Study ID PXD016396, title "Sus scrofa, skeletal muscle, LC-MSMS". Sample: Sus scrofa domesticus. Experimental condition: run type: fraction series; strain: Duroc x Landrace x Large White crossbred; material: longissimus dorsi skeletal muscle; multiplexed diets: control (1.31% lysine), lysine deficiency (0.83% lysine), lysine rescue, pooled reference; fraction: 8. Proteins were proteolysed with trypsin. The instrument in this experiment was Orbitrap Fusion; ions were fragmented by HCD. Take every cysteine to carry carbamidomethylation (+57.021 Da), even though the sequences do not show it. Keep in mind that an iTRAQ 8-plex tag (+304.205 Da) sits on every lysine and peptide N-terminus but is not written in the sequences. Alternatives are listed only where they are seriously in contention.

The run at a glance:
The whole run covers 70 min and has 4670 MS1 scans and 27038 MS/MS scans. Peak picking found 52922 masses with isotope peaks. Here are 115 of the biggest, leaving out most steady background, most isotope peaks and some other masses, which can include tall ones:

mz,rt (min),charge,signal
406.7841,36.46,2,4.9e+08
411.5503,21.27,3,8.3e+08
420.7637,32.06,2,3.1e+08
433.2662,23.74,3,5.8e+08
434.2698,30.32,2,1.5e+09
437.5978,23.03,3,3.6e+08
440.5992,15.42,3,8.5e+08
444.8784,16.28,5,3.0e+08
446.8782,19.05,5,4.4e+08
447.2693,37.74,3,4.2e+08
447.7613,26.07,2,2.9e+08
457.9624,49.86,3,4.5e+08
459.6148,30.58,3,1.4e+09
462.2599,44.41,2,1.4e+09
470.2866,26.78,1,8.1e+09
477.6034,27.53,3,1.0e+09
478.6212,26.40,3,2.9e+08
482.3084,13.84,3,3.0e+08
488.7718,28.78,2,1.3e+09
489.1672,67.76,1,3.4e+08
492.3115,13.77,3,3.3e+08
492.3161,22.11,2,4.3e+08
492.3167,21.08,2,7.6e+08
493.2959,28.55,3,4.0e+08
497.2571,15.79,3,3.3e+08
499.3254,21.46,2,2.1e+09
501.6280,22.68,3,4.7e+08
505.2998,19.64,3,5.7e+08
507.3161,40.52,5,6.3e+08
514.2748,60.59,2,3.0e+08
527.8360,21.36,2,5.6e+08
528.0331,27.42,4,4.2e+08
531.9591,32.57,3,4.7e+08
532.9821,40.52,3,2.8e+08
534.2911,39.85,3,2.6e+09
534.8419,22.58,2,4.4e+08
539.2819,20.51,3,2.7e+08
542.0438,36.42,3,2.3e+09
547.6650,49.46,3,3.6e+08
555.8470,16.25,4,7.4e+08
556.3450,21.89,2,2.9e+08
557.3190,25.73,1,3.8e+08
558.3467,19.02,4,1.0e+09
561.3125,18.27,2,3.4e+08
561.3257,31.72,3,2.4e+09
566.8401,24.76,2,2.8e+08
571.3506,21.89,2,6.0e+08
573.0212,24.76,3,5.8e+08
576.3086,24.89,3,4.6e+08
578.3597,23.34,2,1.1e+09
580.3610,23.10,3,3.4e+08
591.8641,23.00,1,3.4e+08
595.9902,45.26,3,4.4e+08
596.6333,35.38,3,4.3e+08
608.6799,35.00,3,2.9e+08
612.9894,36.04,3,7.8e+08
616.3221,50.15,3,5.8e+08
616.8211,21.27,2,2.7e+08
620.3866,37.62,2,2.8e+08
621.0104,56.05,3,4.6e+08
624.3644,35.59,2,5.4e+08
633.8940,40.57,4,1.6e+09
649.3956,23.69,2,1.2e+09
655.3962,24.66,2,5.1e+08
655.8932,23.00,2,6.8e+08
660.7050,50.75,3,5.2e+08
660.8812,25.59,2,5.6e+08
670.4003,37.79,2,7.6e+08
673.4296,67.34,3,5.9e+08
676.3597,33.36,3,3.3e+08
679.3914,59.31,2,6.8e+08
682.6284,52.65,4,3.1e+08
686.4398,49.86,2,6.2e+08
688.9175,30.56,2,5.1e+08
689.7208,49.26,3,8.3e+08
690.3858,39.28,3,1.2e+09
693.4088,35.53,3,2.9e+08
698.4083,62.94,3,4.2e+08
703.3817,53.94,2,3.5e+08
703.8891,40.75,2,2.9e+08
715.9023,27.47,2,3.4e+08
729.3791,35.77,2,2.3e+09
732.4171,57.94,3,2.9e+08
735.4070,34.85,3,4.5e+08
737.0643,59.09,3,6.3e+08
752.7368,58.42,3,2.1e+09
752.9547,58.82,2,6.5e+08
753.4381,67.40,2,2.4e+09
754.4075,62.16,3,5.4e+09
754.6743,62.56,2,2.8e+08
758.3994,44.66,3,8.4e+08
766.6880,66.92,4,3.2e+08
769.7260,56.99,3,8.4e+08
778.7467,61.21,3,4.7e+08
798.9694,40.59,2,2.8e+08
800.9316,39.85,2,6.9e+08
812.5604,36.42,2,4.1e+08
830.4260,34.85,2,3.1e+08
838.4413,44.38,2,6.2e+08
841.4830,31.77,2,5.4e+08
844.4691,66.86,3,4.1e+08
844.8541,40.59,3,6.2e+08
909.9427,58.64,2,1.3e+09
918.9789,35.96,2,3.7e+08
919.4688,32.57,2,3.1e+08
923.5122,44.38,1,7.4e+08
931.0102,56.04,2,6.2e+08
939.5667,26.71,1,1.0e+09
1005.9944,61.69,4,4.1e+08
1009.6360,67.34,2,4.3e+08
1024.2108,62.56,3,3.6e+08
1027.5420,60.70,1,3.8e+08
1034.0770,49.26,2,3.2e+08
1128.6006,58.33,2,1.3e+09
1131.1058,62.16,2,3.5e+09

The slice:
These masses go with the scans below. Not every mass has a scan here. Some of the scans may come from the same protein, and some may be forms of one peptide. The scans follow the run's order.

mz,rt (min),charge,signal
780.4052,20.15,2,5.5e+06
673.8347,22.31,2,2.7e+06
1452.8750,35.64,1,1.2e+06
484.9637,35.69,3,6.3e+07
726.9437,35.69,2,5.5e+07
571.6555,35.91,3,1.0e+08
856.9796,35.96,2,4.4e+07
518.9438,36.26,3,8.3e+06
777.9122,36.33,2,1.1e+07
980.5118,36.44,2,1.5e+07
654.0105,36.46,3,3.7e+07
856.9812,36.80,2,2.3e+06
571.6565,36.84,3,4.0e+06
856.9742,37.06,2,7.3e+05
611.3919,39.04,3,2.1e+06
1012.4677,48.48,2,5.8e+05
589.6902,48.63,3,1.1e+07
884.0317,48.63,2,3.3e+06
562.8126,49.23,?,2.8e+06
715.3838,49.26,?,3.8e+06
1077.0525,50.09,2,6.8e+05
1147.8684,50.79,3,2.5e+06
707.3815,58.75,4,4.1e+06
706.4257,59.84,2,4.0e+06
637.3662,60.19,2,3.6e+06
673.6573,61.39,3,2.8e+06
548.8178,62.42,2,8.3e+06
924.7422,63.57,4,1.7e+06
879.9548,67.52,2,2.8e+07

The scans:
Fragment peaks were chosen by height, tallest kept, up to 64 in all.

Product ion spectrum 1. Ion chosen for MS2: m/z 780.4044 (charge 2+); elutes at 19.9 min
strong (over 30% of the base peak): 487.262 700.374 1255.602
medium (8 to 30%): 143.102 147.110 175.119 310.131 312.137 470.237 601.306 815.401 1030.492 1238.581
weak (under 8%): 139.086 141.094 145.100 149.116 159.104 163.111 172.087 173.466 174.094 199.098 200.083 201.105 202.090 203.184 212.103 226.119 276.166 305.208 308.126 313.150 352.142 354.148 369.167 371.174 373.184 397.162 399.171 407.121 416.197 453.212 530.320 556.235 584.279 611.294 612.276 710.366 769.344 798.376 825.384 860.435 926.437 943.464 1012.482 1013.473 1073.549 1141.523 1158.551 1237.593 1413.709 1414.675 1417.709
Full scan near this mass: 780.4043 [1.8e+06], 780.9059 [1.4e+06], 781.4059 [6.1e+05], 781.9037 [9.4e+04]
Assignments: 175.119 -> y1 +R; 276.166 -> y2 +T; 487.262 -> y4 +PN; 601.306 -> y5 +N; 700.374 -> y6 +V; 815.401 -> y7 +D; 943.464 -> y8 +Q; 1030.492 -> y9 +S; 1158.551 -> y10 +Q; 530.320 -> b2 +PQ; 860.435 -> b5 +SQD; 1073.549 -> b7 +VN; 373.184 -> y3-NH3; 470.237 -> y4-NH3; 584.279 -> y5-NH3; 798.376 -> y7-NH3; 926.437 -> y8-NH3; 1012.482 -> y9-H2O; 1013.473 -> y9-NH3; 1141.523 -> y10-NH3; 212.103 -> internal NP; 313.150 -> internal PNT
Assignment: PQSQDVNPNTR - secure, 99%

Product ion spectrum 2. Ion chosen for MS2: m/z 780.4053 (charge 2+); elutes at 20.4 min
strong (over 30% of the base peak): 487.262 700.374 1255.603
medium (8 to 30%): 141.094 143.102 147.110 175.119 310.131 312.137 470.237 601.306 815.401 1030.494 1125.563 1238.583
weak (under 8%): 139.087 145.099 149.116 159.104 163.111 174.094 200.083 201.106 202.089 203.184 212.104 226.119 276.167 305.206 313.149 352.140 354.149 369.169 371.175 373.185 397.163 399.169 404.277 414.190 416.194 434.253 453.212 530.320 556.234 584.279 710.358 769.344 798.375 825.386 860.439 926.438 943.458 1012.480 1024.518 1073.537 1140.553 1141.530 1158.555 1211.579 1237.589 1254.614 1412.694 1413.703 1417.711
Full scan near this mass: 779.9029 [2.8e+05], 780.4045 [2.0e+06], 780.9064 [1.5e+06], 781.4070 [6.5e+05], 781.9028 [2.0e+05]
Same precursor as scan 1 and at about the same time. Recurring here: that scan's y2, y4, y5, y6, y7, y8, y9 and y10.
Assignments: 175.119 -> y1 +R; 276.167 -> y2 +T; 487.262 -> y4 +PN; 601.306 -> y5 +N; 700.374 -> y6 +V; 815.401 -> y7 +D; 943.458 -> y8 +Q; 1030.494 -> y9 +S; 1158.555 -> y10 +Q; 530.320 -> b2 +PQ; 860.439 -> b5 +SQD; 373.185 -> y3-NH3; 470.237 -> y4-NH3; 584.279 -> y5-NH3; 798.375 -> y7-NH3; 926.438 -> y8-NH3; 1012.480 -> y9-H2O; 1141.530 -> y10-NH3; 212.104 -> internal NP; 313.149 -> internal PNT
Assignment: PQSQDVNPNTR - secure, 99%

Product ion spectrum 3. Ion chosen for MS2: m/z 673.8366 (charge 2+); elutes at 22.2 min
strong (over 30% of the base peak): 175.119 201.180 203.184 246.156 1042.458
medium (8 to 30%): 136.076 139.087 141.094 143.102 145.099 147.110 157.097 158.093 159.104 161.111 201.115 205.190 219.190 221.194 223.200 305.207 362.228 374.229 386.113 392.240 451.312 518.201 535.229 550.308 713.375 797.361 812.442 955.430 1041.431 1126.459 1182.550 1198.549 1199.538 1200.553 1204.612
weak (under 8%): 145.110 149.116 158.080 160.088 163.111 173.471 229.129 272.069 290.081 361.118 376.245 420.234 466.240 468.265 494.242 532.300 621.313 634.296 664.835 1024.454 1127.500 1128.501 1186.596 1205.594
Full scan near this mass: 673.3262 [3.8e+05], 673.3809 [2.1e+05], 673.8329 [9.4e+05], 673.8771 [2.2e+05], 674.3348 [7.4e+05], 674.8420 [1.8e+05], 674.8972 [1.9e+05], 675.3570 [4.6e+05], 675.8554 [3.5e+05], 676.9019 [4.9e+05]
Assignments: 175.119 -> y1 +R; 246.156 -> y2 +A; 535.229 -> y4 +CE; 634.296 -> y5 +V; 797.361 -> y6 +Y; 955.430 -> y8 +GT; 392.240 -> b1 +S; 550.308 -> b3 +GT; 713.375 -> b4 +Y; 812.442 -> b5 +V; 158.093 -> y1-NH3; 229.129 -> y2-NH3; 518.201 -> y4-NH3; 532.300 -> b3-H2O; 664.835 -> prec-H2O++; 361.118 -> internal CEA; 136.076 -> Y immonium
Assignment: SGTYVCEAR - secure, 99%

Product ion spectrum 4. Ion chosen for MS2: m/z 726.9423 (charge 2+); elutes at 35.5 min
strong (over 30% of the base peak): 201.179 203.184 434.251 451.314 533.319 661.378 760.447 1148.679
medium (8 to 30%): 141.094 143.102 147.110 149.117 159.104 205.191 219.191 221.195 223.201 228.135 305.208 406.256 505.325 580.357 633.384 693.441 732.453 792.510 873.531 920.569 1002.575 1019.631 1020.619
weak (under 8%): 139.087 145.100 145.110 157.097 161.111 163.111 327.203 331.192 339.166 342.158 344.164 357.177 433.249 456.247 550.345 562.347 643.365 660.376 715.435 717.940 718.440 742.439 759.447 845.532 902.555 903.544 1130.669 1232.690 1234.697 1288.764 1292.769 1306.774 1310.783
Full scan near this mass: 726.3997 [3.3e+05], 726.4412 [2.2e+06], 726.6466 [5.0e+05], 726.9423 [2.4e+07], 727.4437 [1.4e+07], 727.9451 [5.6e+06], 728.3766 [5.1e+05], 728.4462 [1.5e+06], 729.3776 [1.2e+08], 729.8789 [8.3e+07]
Assignments: 451.314 -> y1 +K; 580.357 -> y2 +E; 693.441 -> y3 +I; 792.510 -> y4 +V; 920.569 -> y5 +Q; 1019.631 -> y6 +V; 434.251 -> b1 +E; 533.319 -> b2 +V; 661.378 -> b3 +Q; 760.447 -> b4 +V; 873.531 -> b5 +I; 1002.575 -> b6 +E; 562.347 -> y2-H2O; 902.555 -> y5-H2O; 903.544 -> y5-NH3; 643.365 -> b3-H2O; 742.439 -> b4-H2O; 406.256 -> a1; 505.325 -> a2; 633.384 -> a3; 732.453 -> a4; 845.532 -> a5; 717.940 -> prec-H2O++; 718.440 -> prec-NH3++; 228.135 -> internal VQ; 327.203 -> internal VQV
Assignment: EVQVIEK - secure, 99%

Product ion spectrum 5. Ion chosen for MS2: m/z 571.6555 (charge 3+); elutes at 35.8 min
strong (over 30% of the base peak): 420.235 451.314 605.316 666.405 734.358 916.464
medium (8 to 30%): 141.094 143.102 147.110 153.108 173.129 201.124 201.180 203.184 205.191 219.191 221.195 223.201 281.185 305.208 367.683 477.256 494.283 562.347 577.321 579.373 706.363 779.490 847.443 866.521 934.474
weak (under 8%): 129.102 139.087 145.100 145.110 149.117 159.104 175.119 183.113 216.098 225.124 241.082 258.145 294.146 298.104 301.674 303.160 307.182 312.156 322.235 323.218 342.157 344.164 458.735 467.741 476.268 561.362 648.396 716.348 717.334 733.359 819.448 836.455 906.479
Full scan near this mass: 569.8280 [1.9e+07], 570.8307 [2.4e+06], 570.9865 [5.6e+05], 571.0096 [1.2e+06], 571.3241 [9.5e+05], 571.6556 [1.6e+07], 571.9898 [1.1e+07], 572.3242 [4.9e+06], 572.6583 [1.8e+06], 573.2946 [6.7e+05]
Assignments: 451.314 -> y1 +K; 579.373 -> y2 +Q; 666.405 -> y3 +S; 779.490 -> y4 +L; 866.521 -> y5 +S; 420.235 -> b1 +D; 477.256 -> b2 +G; 605.316 -> b3 +Q; 734.358 -> b4 +E; 847.443 -> b5 +L; 934.474 -> b6 +S; 561.362 -> y2-H2O; 562.347 -> y2-NH3; 648.396 -> y3-H2O; 716.348 -> b4-H2O; 717.334 -> b4-NH3; 916.464 -> b6-H2O; 577.321 -> a3; 706.363 -> a4; 819.448 -> a5; 906.479 -> a6; 173.129 -> internal LS-CO; 183.113 -> internal LS-H2O; 201.124 -> internal LS; 216.098 -> internal SQ
Assignment: DGQELSLSQK - secure, 99%

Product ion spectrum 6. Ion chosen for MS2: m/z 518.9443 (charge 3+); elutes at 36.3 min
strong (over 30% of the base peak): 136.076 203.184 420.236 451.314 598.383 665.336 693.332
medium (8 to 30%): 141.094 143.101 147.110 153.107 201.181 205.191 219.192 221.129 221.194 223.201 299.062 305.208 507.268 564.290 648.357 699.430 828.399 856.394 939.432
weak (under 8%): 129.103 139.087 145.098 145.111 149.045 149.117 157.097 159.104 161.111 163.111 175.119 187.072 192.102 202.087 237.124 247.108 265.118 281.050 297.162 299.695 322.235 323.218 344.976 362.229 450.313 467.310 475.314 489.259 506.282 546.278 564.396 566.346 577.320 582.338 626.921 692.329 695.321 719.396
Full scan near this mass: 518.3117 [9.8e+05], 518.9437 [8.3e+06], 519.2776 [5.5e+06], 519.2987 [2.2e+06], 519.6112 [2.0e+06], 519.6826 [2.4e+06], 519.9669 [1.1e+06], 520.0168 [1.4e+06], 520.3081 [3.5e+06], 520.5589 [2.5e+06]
Assignments: 451.314 -> y1 +K; 598.383 -> y2 +F; 299.695 -> y2++; 699.430 -> y3 +T; 420.236 -> b1 +D; 507.268 -> b2 +S; 564.290 -> b3 +G; 693.332 -> b4 +E; 856.394 -> b5 +Y; 489.259 -> b2-H2O; 546.278 -> b3-H2O; 939.432 -> b6-H2O; 665.336 -> a4; 828.399 -> a5; 187.072 -> internal GE; 237.124 -> internal YT-CO; 247.108 -> internal YT-H2O; 265.118 -> internal YT; 136.076 -> Y immonium
Assignment: DSGEYTFK - secure, 99%

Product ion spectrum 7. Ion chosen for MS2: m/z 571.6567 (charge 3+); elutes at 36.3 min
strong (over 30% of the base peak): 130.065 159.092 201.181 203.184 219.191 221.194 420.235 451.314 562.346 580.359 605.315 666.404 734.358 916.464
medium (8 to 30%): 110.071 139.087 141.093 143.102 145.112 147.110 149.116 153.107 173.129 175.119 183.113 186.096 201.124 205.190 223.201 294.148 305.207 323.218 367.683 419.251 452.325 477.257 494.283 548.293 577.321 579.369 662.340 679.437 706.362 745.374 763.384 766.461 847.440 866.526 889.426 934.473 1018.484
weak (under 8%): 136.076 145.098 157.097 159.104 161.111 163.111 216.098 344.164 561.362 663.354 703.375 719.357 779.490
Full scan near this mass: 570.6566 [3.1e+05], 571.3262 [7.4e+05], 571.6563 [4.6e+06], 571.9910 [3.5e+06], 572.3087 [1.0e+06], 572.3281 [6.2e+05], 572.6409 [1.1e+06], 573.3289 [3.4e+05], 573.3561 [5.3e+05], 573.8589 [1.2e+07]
The same precursor as scan 5 and at about the same time. Recurring here: scan 5's b4, b5, b6, y1, y2, y3, y4 and y5.
Assignments: 451.314 -> y1 +K; 579.369 -> y2 +Q; 666.404 -> y3 +S; 779.490 -> y4 +L; 866.526 -> y5 +S; 420.235 -> b1 +D; 477.257 -> b2 +G; 605.315 -> b3 +Q; 734.358 -> b4 +E; 847.440 -> b5 +L; 934.473 -> b6 +S; 561.362 -> y2-H2O; 562.346 -> y2-NH3; 916.464 -> b6-H2O; 577.321 -> a3; 706.362 -> a4
Assignment: DGQELSLSQK - secure, 99%

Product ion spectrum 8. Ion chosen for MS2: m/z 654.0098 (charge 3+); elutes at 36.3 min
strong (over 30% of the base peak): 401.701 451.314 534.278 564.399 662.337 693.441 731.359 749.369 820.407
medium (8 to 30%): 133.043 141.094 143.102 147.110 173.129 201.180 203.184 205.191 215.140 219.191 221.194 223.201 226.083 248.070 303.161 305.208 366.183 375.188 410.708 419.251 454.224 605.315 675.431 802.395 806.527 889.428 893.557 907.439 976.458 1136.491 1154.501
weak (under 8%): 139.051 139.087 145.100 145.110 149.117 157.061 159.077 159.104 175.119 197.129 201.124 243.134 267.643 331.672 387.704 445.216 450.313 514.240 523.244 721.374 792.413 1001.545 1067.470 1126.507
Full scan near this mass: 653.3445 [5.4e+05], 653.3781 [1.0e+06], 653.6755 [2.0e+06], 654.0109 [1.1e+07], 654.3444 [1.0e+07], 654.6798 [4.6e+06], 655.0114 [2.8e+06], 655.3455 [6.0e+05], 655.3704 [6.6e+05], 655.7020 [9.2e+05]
Assignments: 451.314 -> y1 +K; 564.399 -> y2 +L; 693.441 -> y3 +E; 806.527 -> y4 +I; 893.557 -> y5 +S; 419.251 -> b1 +N; 534.278 -> b2 +D; 605.315 -> b3 +A; 662.337 -> b4 +G; 749.369 -> b5 +S; 820.407 -> b6 +A; 907.439 -> b7 +S; 1067.470 -> b8 +C; 1154.501 -> b9 +S; 675.431 -> y3-H2O; 731.359 -> b5-H2O; 802.395 -> b6-H2O; 889.428 -> b7-H2O; 1136.491 -> b9-H2O; 721.374 -> a5; 792.413 -> a6; 1126.507 -> a9; 159.077 -> internal SA; 173.129 -> internal SI-CO; 201.124 -> internal SI; 215.140 -> internal IE-CO; 243.134 -> internal IE; 248.070 -> internal SC; 133.043 -> C(cam) immonium
Assignment: NDAGSASCSIELK - secure, 99%

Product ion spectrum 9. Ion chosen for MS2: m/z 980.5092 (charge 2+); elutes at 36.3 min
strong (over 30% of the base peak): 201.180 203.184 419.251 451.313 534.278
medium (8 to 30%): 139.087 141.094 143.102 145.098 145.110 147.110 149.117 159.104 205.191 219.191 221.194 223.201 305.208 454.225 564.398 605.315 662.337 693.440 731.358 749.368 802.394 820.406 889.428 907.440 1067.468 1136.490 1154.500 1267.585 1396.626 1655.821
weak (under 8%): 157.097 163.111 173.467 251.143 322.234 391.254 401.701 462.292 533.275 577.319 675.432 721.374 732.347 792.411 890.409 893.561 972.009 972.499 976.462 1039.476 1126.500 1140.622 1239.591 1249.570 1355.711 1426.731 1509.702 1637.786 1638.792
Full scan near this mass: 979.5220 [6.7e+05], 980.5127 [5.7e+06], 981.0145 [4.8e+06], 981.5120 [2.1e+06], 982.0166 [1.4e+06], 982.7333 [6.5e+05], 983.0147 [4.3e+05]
The same neutral mass as scan 8, at another charge and at about the same time. The peaks in common include that scan's b6, b7, b8, b9, y1, y2, y3 and y5.
Assignments: 451.313 -> y1 +K; 564.398 -> y2 +L; 693.440 -> y3 +E; 893.561 -> y5 +SI; 1140.622 -> y7 +SC; 1355.711 -> y10 +GSA; 1426.731 -> y11 +A; 419.251 -> b1 +N; 534.278 -> b2 +D; 605.315 -> b3 +A; 662.337 -> b4 +G; 749.368 -> b5 +S; 820.406 -> b6 +A; 907.440 -> b7 +S; 1067.468 -> b8 +C; 1154.500 -> b9 +S; 1267.585 -> b10 +I; 1396.626 -> b11 +E; 1509.702 -> b12 +L; 675.432 -> y3-H2O; 731.358 -> b5-H2O; 732.347 -> b5-NH3; 802.394 -> b6-H2O; 889.428 -> b7-H2O; 890.409 -> b7-NH3; 1136.490 -> b9-H2O; 1249.570 -> b10-H2O; 391.254 -> a1; 577.319 -> a3; 721.374 -> a5; 792.411 -> a6; 1039.476 -> a8; 1126.500 -> a9; 1239.591 -> a10; 972.009 -> prec-NH3++
Assignment: NDAGSASCSIELK - secure, 99%

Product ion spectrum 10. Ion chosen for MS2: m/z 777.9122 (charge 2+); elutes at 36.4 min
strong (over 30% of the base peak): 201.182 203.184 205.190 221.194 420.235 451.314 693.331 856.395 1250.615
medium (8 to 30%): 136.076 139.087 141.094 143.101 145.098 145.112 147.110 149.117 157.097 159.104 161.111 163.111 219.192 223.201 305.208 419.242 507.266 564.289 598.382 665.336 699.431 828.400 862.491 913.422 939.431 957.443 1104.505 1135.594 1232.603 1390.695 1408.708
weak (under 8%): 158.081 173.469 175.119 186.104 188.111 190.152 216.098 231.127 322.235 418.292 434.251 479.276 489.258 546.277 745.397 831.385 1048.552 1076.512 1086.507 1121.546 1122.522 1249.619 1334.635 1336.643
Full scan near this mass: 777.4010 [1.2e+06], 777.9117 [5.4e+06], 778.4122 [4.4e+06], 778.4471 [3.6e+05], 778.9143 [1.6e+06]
Same neutral mass as scan 6, in a different charge state and at about the same time. Shared peaks include that scan's b1, b2, b3, b4, b5, y1, y2 and y3.
Assignments: 451.314 -> y1 +K; 598.382 -> y2 +F; 699.431 -> y3 +T; 862.491 -> y4 +Y; 1048.552 -> y6 +GE; 1135.594 -> y7 +S; 420.235 -> b1 +D; 507.266 -> b2 +S; 564.289 -> b3 +G; 693.331 -> b4 +E; 856.395 -> b5 +Y; 957.443 -> b6 +T; 1104.505 -> b7 +F; 489.258 -> b2-H2O; 546.277 -> b3-H2O; 939.431 -> b6-H2O; 1086.507 -> b7-H2O; 479.276 -> a2; 665.336 -> a4; 828.400 -> a5; 1076.512 -> a7; 136.076 -> Y immonium
Assignment: DSGEYTFK - secure, 99%

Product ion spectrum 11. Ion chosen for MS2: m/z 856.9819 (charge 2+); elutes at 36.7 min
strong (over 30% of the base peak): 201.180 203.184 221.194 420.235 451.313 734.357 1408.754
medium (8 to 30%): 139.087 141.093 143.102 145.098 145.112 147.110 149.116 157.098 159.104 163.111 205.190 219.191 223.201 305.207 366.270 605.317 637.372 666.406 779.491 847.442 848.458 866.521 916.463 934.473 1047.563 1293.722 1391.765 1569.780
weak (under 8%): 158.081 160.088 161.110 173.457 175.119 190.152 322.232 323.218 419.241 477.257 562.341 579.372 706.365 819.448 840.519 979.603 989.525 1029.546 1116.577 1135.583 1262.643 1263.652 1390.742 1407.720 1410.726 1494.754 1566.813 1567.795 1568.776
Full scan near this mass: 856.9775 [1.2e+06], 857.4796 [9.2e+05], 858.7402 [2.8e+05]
The same neutral mass as scan 7, in a different charge state and at about the same time. The peaks in common include that scan's b4, b5, b6, y1, y2, y3, y4 and y5.
Assignments: 451.313 -> y1 +K; 579.372 -> y2 +Q; 666.406 -> y3 +S; 779.491 -> y4 +L; 866.521 -> y5 +S; 979.603 -> y6 +L; 1293.722 -> y9 +GQE; 420.235 -> b1 +D; 477.257 -> b2 +G; 605.317 -> b3 +Q; 734.357 -> b4 +E; 847.442 -> b5 +L; 934.473 -> b6 +S; 1047.563 -> b7 +L; 1262.643 -> b9 +SQ; 562.341 -> y2-NH3; 916.463 -> b6-H2O; 1029.546 -> b7-H2O; 1116.577 -> b8-H2O; 706.365 -> a4; 819.448 -> a5; 848.458 -> prec-NH3++; 1263.652 -> b9 isotope
Assignment: DGQELSLSQK - secure, 99%

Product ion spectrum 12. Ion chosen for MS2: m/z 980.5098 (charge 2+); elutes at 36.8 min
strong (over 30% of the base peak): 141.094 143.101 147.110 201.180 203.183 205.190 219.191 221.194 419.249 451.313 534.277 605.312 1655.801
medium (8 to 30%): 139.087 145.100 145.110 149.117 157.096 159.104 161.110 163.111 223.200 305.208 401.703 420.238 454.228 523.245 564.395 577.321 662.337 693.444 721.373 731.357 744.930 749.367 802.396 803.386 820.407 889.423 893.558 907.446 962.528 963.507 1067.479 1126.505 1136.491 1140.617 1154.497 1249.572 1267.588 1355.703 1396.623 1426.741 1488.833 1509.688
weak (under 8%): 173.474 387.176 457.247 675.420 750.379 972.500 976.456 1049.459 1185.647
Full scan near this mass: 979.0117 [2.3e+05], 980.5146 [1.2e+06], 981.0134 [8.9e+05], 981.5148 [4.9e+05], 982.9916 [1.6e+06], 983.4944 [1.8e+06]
Same precursor as scan 9 and at about the same time. The peaks in common include that scan's b12, y1, y2, y3, y5, y7, y10 and y11.
Assignments: 451.313 -> y1 +K; 564.395 -> y2 +L; 693.444 -> y3 +E; 893.558 -> y5 +SI; 1140.617 -> y7 +SC; 1355.703 -> y10 +GSA; 1426.741 -> y11 +A; 419.249 -> b1 +N; 534.277 -> b2 +D; 605.312 -> b3 +A; 662.337 -> b4 +G; 749.367 -> b5 +S; 820.407 -> b6 +A; 907.446 -> b7 +S; 1067.479 -> b8 +C; 1154.497 -> b9 +S; 1267.588 -> b10 +I; 1396.623 -> b11 +E; 1509.688 -> b12 +L; 675.420 -> y3-H2O; 731.357 -> b5-H2O; 802.396 -> b6-H2O; 803.386 -> b6-NH3; 889.423 -> b7-H2O; 1049.459 -> b8-H2O; 1136.491 -> b9-H2O; 1249.572 -> b10-H2O; 577.321 -> a3; 721.373 -> a5; 1126.505 -> a9; 305.208 -> cleaved tag
Assignment: NDAGSASCSIELK - secure, 99%

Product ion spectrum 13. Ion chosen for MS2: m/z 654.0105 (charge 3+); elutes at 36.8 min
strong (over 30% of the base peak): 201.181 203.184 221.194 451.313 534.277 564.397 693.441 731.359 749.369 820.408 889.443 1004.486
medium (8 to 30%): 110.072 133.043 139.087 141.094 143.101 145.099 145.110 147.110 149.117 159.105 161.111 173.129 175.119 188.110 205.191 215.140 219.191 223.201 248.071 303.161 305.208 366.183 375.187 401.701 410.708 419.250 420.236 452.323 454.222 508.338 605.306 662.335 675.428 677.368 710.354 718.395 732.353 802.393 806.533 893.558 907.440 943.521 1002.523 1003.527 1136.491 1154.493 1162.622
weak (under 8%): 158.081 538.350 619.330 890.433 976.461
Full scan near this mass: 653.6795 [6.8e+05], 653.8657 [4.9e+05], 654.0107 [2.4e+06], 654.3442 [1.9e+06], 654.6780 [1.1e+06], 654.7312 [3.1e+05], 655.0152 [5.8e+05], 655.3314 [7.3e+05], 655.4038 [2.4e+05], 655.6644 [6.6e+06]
The same precursor as scan 8. Recurring here: that scan's b6, b7, b9, y1, y2, y3, y4 and y5.
Assignments: 451.313 -> y1 +K; 564.397 -> y2 +L; 693.441 -> y3 +E; 806.533 -> y4 +I; 893.558 -> y5 +S; 419.250 -> b1 +N; 534.277 -> b2 +D; 605.306 -> b3 +A; 662.335 -> b4 +G; 749.369 -> b5 +S; 820.408 -> b6 +A; 907.440 -> b7 +S; 1154.493 -> b9 +CS; 675.428 -> y3-H2O; 731.359 -> b5-H2O; 732.353 -> b5-NH3; 802.393 -> b6-H2O; 889.443 -> b7-H2O; 1136.491 -> b9-H2O; 133.043 -> C(cam) immonium; 305.208 -> cleaved tag
Assignment: NDAGSASCSIELK - secure, 99%

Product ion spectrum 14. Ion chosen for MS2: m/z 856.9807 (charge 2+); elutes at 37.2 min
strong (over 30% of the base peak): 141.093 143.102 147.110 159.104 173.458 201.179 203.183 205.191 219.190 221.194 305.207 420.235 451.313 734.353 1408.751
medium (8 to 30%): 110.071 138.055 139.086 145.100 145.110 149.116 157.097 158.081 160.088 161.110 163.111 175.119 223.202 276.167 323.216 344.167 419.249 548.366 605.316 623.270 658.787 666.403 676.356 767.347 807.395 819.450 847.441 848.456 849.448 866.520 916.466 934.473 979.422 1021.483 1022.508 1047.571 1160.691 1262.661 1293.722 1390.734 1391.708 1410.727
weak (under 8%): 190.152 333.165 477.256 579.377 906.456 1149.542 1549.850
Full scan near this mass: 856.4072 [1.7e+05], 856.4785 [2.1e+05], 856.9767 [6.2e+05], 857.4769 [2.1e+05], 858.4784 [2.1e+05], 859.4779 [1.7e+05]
The same neutral mass as scan 7, at another charge. The peaks in common include that scan's b3, b4, b5, b6, y1, y2, y3 and y5.
Assignments: 451.313 -> y1 +K; 579.377 -> y2 +Q; 666.403 -> y3 +S; 866.520 -> y5 +SL; 1293.722 -> y9; 420.235 -> b1 +D; 477.256 -> b2 +G; 605.316 -> b3 +Q; 734.353 -> b4 +E; 847.441 -> b5 +L; 934.473 -> b6 +S; 1047.571 -> b7 +L; 1262.661 -> b9 +SQ; 916.466 -> b6-H2O; 819.450 -> a5; 848.456 -> prec-NH3++
Assignment: DGQELSLSQK - secure, 99%

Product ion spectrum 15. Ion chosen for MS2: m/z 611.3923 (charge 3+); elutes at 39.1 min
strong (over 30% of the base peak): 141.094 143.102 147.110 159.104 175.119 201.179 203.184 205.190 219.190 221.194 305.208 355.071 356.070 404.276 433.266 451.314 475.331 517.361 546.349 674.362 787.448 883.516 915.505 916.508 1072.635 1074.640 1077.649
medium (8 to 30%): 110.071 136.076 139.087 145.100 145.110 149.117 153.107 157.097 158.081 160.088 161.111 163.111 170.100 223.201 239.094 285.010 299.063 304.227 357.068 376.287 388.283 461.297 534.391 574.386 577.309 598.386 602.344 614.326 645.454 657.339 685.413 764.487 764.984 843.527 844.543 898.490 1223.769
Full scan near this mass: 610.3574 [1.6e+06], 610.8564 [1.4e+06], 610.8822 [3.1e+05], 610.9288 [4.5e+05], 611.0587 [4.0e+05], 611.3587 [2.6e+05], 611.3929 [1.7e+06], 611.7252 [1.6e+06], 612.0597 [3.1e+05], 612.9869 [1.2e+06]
Assignments: 451.314 -> y1 +K; 598.386 -> y2 +F; 685.413 -> y3 +S; 883.516 -> y5 +PT; 404.276 -> b1 +V; 517.361 -> b2 +L; 475.331 -> b3++ +K; 574.386 -> b5++ +PT; 376.287 -> a1; 305.208 -> cleaved tag
Assignment: VLKPTSFK - secure, 99%

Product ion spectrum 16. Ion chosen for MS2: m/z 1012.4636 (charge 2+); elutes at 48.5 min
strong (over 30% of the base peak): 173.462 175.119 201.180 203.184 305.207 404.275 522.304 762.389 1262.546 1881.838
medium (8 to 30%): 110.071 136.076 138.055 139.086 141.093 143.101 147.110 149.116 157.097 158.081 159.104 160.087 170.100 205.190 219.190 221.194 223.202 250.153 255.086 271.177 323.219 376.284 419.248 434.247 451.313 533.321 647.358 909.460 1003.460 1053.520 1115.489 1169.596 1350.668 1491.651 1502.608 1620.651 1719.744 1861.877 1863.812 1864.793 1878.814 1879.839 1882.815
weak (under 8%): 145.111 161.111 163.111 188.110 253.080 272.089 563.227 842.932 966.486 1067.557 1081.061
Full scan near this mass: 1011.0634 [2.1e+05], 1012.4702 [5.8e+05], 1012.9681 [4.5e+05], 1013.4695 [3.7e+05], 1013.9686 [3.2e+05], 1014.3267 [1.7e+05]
Assignments: 175.119 -> y1 +R; 522.304 -> y4 +AYL; 1115.489 -> y10; 1262.546 -> y11 +F; 1620.651 -> y14 +END; 404.275 -> b1 +V; 533.321 -> b2 +E; 647.358 -> b3 +N; 762.389 -> b4 +D; 909.460 -> b5 +F; 966.486 -> b6 +G; 1053.520 -> b7 +S; 1502.608 -> b11; 271.177 -> y2-NH3; 434.247 -> y3-NH3; 1719.744 -> b13-NH3; 376.284 -> a1; 1003.460 -> prec-H2O++; 136.076 -> Y immonium
Assignment: VENDFGSSSCDAYLR - secure, 99%

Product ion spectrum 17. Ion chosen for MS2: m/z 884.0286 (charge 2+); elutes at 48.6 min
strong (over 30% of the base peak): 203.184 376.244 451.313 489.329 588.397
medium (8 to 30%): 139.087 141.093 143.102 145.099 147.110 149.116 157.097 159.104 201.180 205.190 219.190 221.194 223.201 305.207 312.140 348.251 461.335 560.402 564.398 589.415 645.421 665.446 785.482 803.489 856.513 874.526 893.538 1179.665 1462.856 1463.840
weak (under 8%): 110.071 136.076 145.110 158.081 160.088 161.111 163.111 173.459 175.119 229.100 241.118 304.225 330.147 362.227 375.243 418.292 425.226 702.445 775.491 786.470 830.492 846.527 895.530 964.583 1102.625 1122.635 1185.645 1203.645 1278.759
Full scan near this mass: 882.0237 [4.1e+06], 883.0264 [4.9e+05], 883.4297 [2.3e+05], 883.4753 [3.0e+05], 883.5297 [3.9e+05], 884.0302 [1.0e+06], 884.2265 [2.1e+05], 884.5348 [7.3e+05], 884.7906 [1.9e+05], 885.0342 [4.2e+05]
Assignments: 451.313 -> y1 +K; 564.398 -> y2 +I; 665.446 -> y3 +T; 893.538 -> y5 +PM; 964.583 -> y6 +A; 1122.635 -> y8 +GT; 1179.665 -> y9 +G; 1278.759 -> y10 +V; 376.244 -> b1 +A; 489.329 -> b2 +L; 588.397 -> b3 +V; 645.421 -> b4 +G; 702.445 -> b5 +G; 803.489 -> b6 +T; 874.526 -> b7 +A; 1102.625 -> b9 +PM; 1203.645 -> b10 +T; 785.482 -> b6-H2O; 856.513 -> b7-H2O; 1185.645 -> b10-H2O; 348.251 -> a1; 461.335 -> a2; 560.402 -> a3; 775.491 -> a6; 846.527 -> a7; 157.097 -> internal VG; 229.100 -> internal PM; 330.147 -> internal PMT
Assignment: ALVGGTAPMTIK - secure, 99%

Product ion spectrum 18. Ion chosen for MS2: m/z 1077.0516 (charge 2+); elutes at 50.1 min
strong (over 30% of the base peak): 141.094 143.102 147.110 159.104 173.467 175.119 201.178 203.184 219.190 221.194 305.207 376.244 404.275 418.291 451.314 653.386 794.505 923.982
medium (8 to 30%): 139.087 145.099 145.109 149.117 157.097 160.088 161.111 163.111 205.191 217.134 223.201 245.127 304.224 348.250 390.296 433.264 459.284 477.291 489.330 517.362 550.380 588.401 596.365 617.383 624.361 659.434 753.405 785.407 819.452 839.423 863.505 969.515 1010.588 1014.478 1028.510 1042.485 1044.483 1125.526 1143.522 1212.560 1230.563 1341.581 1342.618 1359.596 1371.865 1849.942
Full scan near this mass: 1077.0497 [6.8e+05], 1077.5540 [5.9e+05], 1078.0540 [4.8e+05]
Assignments: 451.314 -> y1 +K; 550.380 -> y2 +V; 794.505 -> y4 +PF; 1010.588 -> y6 +SE; 376.244 -> b1 +A; 477.291 -> b2 +T; 624.361 -> b3 +F; 753.405 -> b4 +E; 1042.485 -> b6 +CE; 1143.522 -> b7 +T; 1230.563 -> b8 +S; 1359.596 -> b9 +E; 459.284 -> b2-H2O; 1125.526 -> b7-H2O; 1212.560 -> b8-H2O; 1341.581 -> b9-H2O; 348.250 -> a1; 596.365 -> a3; 1014.478 -> a6
Assignment: ATFECETSEPFVK - secure, 99%

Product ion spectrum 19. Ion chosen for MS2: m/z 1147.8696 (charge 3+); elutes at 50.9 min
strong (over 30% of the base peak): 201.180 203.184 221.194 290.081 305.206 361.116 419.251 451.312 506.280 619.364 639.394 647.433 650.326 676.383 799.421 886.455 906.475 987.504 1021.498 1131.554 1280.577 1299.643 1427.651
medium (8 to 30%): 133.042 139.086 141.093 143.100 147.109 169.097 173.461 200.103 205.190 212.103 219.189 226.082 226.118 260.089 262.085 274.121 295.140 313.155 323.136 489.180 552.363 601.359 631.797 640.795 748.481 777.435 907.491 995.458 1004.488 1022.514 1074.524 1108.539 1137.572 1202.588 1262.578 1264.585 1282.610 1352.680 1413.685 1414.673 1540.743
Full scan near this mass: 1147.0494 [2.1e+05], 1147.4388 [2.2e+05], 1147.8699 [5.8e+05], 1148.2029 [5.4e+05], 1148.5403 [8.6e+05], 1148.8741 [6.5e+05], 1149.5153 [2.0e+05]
Assignments: 451.312 -> y1 +K; 552.363 -> y2 +T; 639.394 -> y3 +S; 799.421 -> y4 +C; 886.455 -> y5 +S; 987.504 -> y6 +T; 1074.524 -> y7 +S; 1131.554 -> y8 +G; 1202.588 -> y9 +A; 1299.643 -> y10 +P; 650.326 -> y10++; 1413.685 -> y11 +N; 419.251 -> b1 +N; 506.280 -> b2 +S; 619.364 -> b3 +L; 676.383 -> b4 +G; 777.435 -> b5 +T; 906.475 -> b6 +E; 1021.498 -> b7 +D; 1108.539 -> b8 +S; 1280.577 -> b10 +GD; 1427.651 -> b11 +F; 1540.743 -> b12 +I; 1282.610 -> y10-NH3; 601.359 -> b3-H2O; 1004.488 -> b7-NH3; 1262.578 -> b10-H2O; 169.097 -> internal PA; 200.103 -> internal AQ; 212.103 -> internal NP; 226.118 -> internal PAG; 262.085 -> internal CE-CO; 274.121 -> internal IC; 290.081 -> internal CE; 361.116 -> internal CEA; 133.042 -> C(cam) immonium
Assignment: NSLGTEDSGDFICEAQNPAGSTSCSTK - secure, 99%

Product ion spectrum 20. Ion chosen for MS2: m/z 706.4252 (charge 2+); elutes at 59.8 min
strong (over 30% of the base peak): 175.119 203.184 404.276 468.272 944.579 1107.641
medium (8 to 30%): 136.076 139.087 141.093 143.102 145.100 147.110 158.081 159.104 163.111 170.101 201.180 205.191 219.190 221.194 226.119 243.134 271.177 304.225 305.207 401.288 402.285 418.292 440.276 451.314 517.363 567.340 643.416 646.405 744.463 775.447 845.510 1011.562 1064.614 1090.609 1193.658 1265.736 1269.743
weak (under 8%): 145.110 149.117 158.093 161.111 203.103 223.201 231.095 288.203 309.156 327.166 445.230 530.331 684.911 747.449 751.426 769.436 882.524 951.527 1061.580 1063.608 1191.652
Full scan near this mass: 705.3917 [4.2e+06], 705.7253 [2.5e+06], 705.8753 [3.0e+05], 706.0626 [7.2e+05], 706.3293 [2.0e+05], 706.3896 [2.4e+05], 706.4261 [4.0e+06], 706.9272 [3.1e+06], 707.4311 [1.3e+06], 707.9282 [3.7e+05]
Assignments: 175.119 -> y1 +R; 288.203 -> y2 +L; 401.288 -> y3 +I; 530.331 -> y4 +E; 643.416 -> y5 +L; 744.463 -> y6 +T; 845.510 -> y7 +T; 944.579 -> y8 +V; 468.272 -> b1 +Y; 567.340 -> b2 +V; 769.436 -> b4 +TT; 882.524 -> b5 +L; 1011.562 -> b6 +E; 158.093 -> y1-NH3; 271.177 -> y2-NH3; 751.426 -> b4-H2O; 445.230 -> internal TTLE; 136.076 -> Y immonium
Assignment: YVTTLEILR - secure, 99%

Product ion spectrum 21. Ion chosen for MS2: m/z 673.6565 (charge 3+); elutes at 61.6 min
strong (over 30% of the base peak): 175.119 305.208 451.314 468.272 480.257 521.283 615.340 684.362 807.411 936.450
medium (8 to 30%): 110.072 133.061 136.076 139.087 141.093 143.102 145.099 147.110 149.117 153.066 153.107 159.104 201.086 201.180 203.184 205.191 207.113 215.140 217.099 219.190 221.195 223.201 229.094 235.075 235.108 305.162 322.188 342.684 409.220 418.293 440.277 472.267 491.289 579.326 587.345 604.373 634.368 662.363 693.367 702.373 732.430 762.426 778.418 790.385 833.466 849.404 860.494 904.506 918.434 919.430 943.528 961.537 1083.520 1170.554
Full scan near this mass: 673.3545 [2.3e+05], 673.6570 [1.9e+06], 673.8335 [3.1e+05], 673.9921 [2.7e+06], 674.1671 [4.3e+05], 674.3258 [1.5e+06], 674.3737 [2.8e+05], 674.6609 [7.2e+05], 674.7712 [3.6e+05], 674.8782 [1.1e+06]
Assignments: 175.119 -> y1 +R; 322.188 -> y2 +F; 409.220 -> y3 +S; 480.257 -> y4 +A; 579.326 -> y5 +V; 693.367 -> y6 +N; 807.411 -> y7 +N; 1170.554 -> y10 +SFE; 468.272 -> b1 +Y; 615.340 -> b2 +F; 702.373 -> b3 +S; 849.404 -> b4 +M(ox); 936.450 -> b5 +S; 1083.520 -> b6 +F; 305.162 -> y2-NH3; 790.385 -> y7-NH3; 919.430 -> y8-NH3; 684.362 -> b3-H2O; 918.434 -> b5-H2O; 440.277 -> a1; 587.345 -> a2; 207.113 -> internal FS-CO; 217.099 -> internal FS-H2O; 229.094 -> internal NN; 235.075 -> internal SM(ox); 235.108 -> internal FS; 136.076 -> Y immonium
Assignment: YFSM(ox)SFENNVASFR - secure, 99%

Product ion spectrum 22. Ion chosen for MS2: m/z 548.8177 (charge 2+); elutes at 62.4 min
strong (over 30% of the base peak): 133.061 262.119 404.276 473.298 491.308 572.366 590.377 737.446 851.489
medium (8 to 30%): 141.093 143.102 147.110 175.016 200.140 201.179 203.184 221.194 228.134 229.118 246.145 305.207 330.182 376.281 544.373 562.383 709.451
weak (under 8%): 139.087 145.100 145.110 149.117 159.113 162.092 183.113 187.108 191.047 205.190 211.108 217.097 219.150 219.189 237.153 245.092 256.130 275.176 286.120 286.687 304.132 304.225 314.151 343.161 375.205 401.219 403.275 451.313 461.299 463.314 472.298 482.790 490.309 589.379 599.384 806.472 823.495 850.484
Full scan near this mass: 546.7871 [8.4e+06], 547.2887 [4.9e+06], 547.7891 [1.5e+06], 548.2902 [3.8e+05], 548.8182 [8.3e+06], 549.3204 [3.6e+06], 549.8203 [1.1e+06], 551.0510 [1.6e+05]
Assignments: 133.061 -> y1 +N; 246.145 -> y2 +L; 404.276 -> b1 +V; 491.308 -> b2 +S; 590.377 -> b3 +V; 737.446 -> b4 +F; 851.489 -> b5 +N; 228.134 -> y2-H2O; 229.118 -> y2-NH3; 343.161 -> y3-NH3; 473.298 -> b2-H2O; 572.366 -> b3-H2O; 376.281 -> a1; 463.314 -> a2; 562.383 -> a3; 709.451 -> a4; 823.495 -> a5; 159.113 -> internal SV-CO; 187.108 -> internal SV; 262.119 -> internal FN
Assignment: VSVFNLN - secure, 98%

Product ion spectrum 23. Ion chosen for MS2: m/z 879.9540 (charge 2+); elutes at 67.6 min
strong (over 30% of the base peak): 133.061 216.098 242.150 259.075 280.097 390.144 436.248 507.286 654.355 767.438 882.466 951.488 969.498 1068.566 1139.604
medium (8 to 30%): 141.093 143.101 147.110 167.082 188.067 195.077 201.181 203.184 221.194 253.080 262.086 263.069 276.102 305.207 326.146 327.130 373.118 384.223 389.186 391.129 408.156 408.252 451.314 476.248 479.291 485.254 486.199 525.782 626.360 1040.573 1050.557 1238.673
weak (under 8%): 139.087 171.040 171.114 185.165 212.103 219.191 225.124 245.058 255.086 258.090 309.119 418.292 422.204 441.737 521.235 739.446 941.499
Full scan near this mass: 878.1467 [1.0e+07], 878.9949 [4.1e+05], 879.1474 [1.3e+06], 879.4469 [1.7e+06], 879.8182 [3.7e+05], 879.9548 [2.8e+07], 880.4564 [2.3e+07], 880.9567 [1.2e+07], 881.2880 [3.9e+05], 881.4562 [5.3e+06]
Assignments: 133.061 -> y1 +N; 280.097 -> y2 +M(ox); 408.156 -> y3 +Q; 521.235 -> y4 +L; 436.248 -> b1 +M; 507.286 -> b2 +A; 654.355 -> b3 +F; 767.438 -> b4 +I; 882.466 -> b5 +D; 969.498 -> b6 +S; 1068.566 -> b7 +V; 1139.604 -> b8 +A; 1238.673 -> b9 +V; 216.098 -> y2-CH4SO; 262.086 -> y2-H2O; 263.069 -> y2-NH3; 390.144 -> y3-H2O; 391.129 -> y3-NH3; 951.488 -> b6-H2O; 1050.557 -> b7-H2O; 408.252 -> a1; 479.291 -> a2; 626.360 -> a3; 739.446 -> a4; 941.499 -> a6; 1040.573 -> a7; 171.114 -> internal VA; 242.150 -> internal LQ; 276.102 -> internal QM(ox); 389.186 -> internal LQM(ox)
Assignment: MAFIDSVAVLQM(ox)N - secure, 99%

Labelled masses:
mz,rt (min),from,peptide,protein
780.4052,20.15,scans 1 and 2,PQSQDVNPNTR,Titin (A0A480SN35)
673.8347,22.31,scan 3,SGTYVCEAR,Titin (A0A480SN35)
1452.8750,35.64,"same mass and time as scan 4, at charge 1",EVQVIEK,a variant or close relative of Titin (A0A480SN35)
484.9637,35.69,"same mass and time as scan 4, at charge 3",EVQVIEK,a variant or close relative of Titin (A0A480SN35)
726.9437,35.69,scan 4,EVQVIEK,a variant or close relative of Titin (A0A480SN35)
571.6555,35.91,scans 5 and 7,DGQELSLSQK,Titin (A0A480SN35)
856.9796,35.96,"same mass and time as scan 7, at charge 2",DGQELSLSQK,Titin (A0A480SN35)
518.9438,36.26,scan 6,DSGEYTFK,Titin (A0A480SN35)
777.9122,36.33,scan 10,DSGEYTFK,Titin (A0A480SN35)
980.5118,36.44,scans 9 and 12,NDAGSASCSIELK,Titin (A0A480SN35)
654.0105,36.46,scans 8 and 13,NDAGSASCSIELK,Titin (A0A480SN35)
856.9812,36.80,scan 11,DGQELSLSQK,Titin (A0A480SN35)
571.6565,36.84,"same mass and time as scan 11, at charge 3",DGQELSLSQK,Titin (A0A480SN35)
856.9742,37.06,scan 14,DGQELSLSQK,Titin (A0A480SN35)
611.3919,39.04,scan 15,VLKPTSFK,a variant or close relative of Titin (A0A480SN35)
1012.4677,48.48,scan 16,VENDFGSSSCDAYLR,Titin (A0A480SN35)
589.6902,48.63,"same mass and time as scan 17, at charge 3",ALVGGTAPMTIK,Titin (A0A480SN35)
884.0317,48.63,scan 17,ALVGGTAPMTIK,Titin (A0A480SN35)
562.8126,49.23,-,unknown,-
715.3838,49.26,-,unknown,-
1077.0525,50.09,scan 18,ATFECETSEPFVK,a variant or close relative of Titin (A0A480SN35)
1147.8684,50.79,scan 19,NSLGTEDSGDFICEAQNPAGSTSCSTK,Titin (A0A480SN35)
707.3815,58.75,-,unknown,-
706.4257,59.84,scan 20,YVTTLEILR,a variant or close relative of Titin (A0A480SN35)
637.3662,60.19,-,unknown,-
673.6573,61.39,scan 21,YFSM(ox)SFENNVASFR,Titin (A0A480SN35)
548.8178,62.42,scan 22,VSVFNLN,Titin (A0A480SN35)
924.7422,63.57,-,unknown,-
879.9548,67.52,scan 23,MAFIDSVAVLQM(ox)N,Titin (A0A480SN35)

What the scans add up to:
- Scans 1, 2, 3, 4, 5, 6, 7, 8, 9, 10, 11, 12, 13, 14, 15, 16, 17, 18, 19, 20, 21, 22 and 23: 15 peptides of Titin (A0A480SN35) or of its close relatives.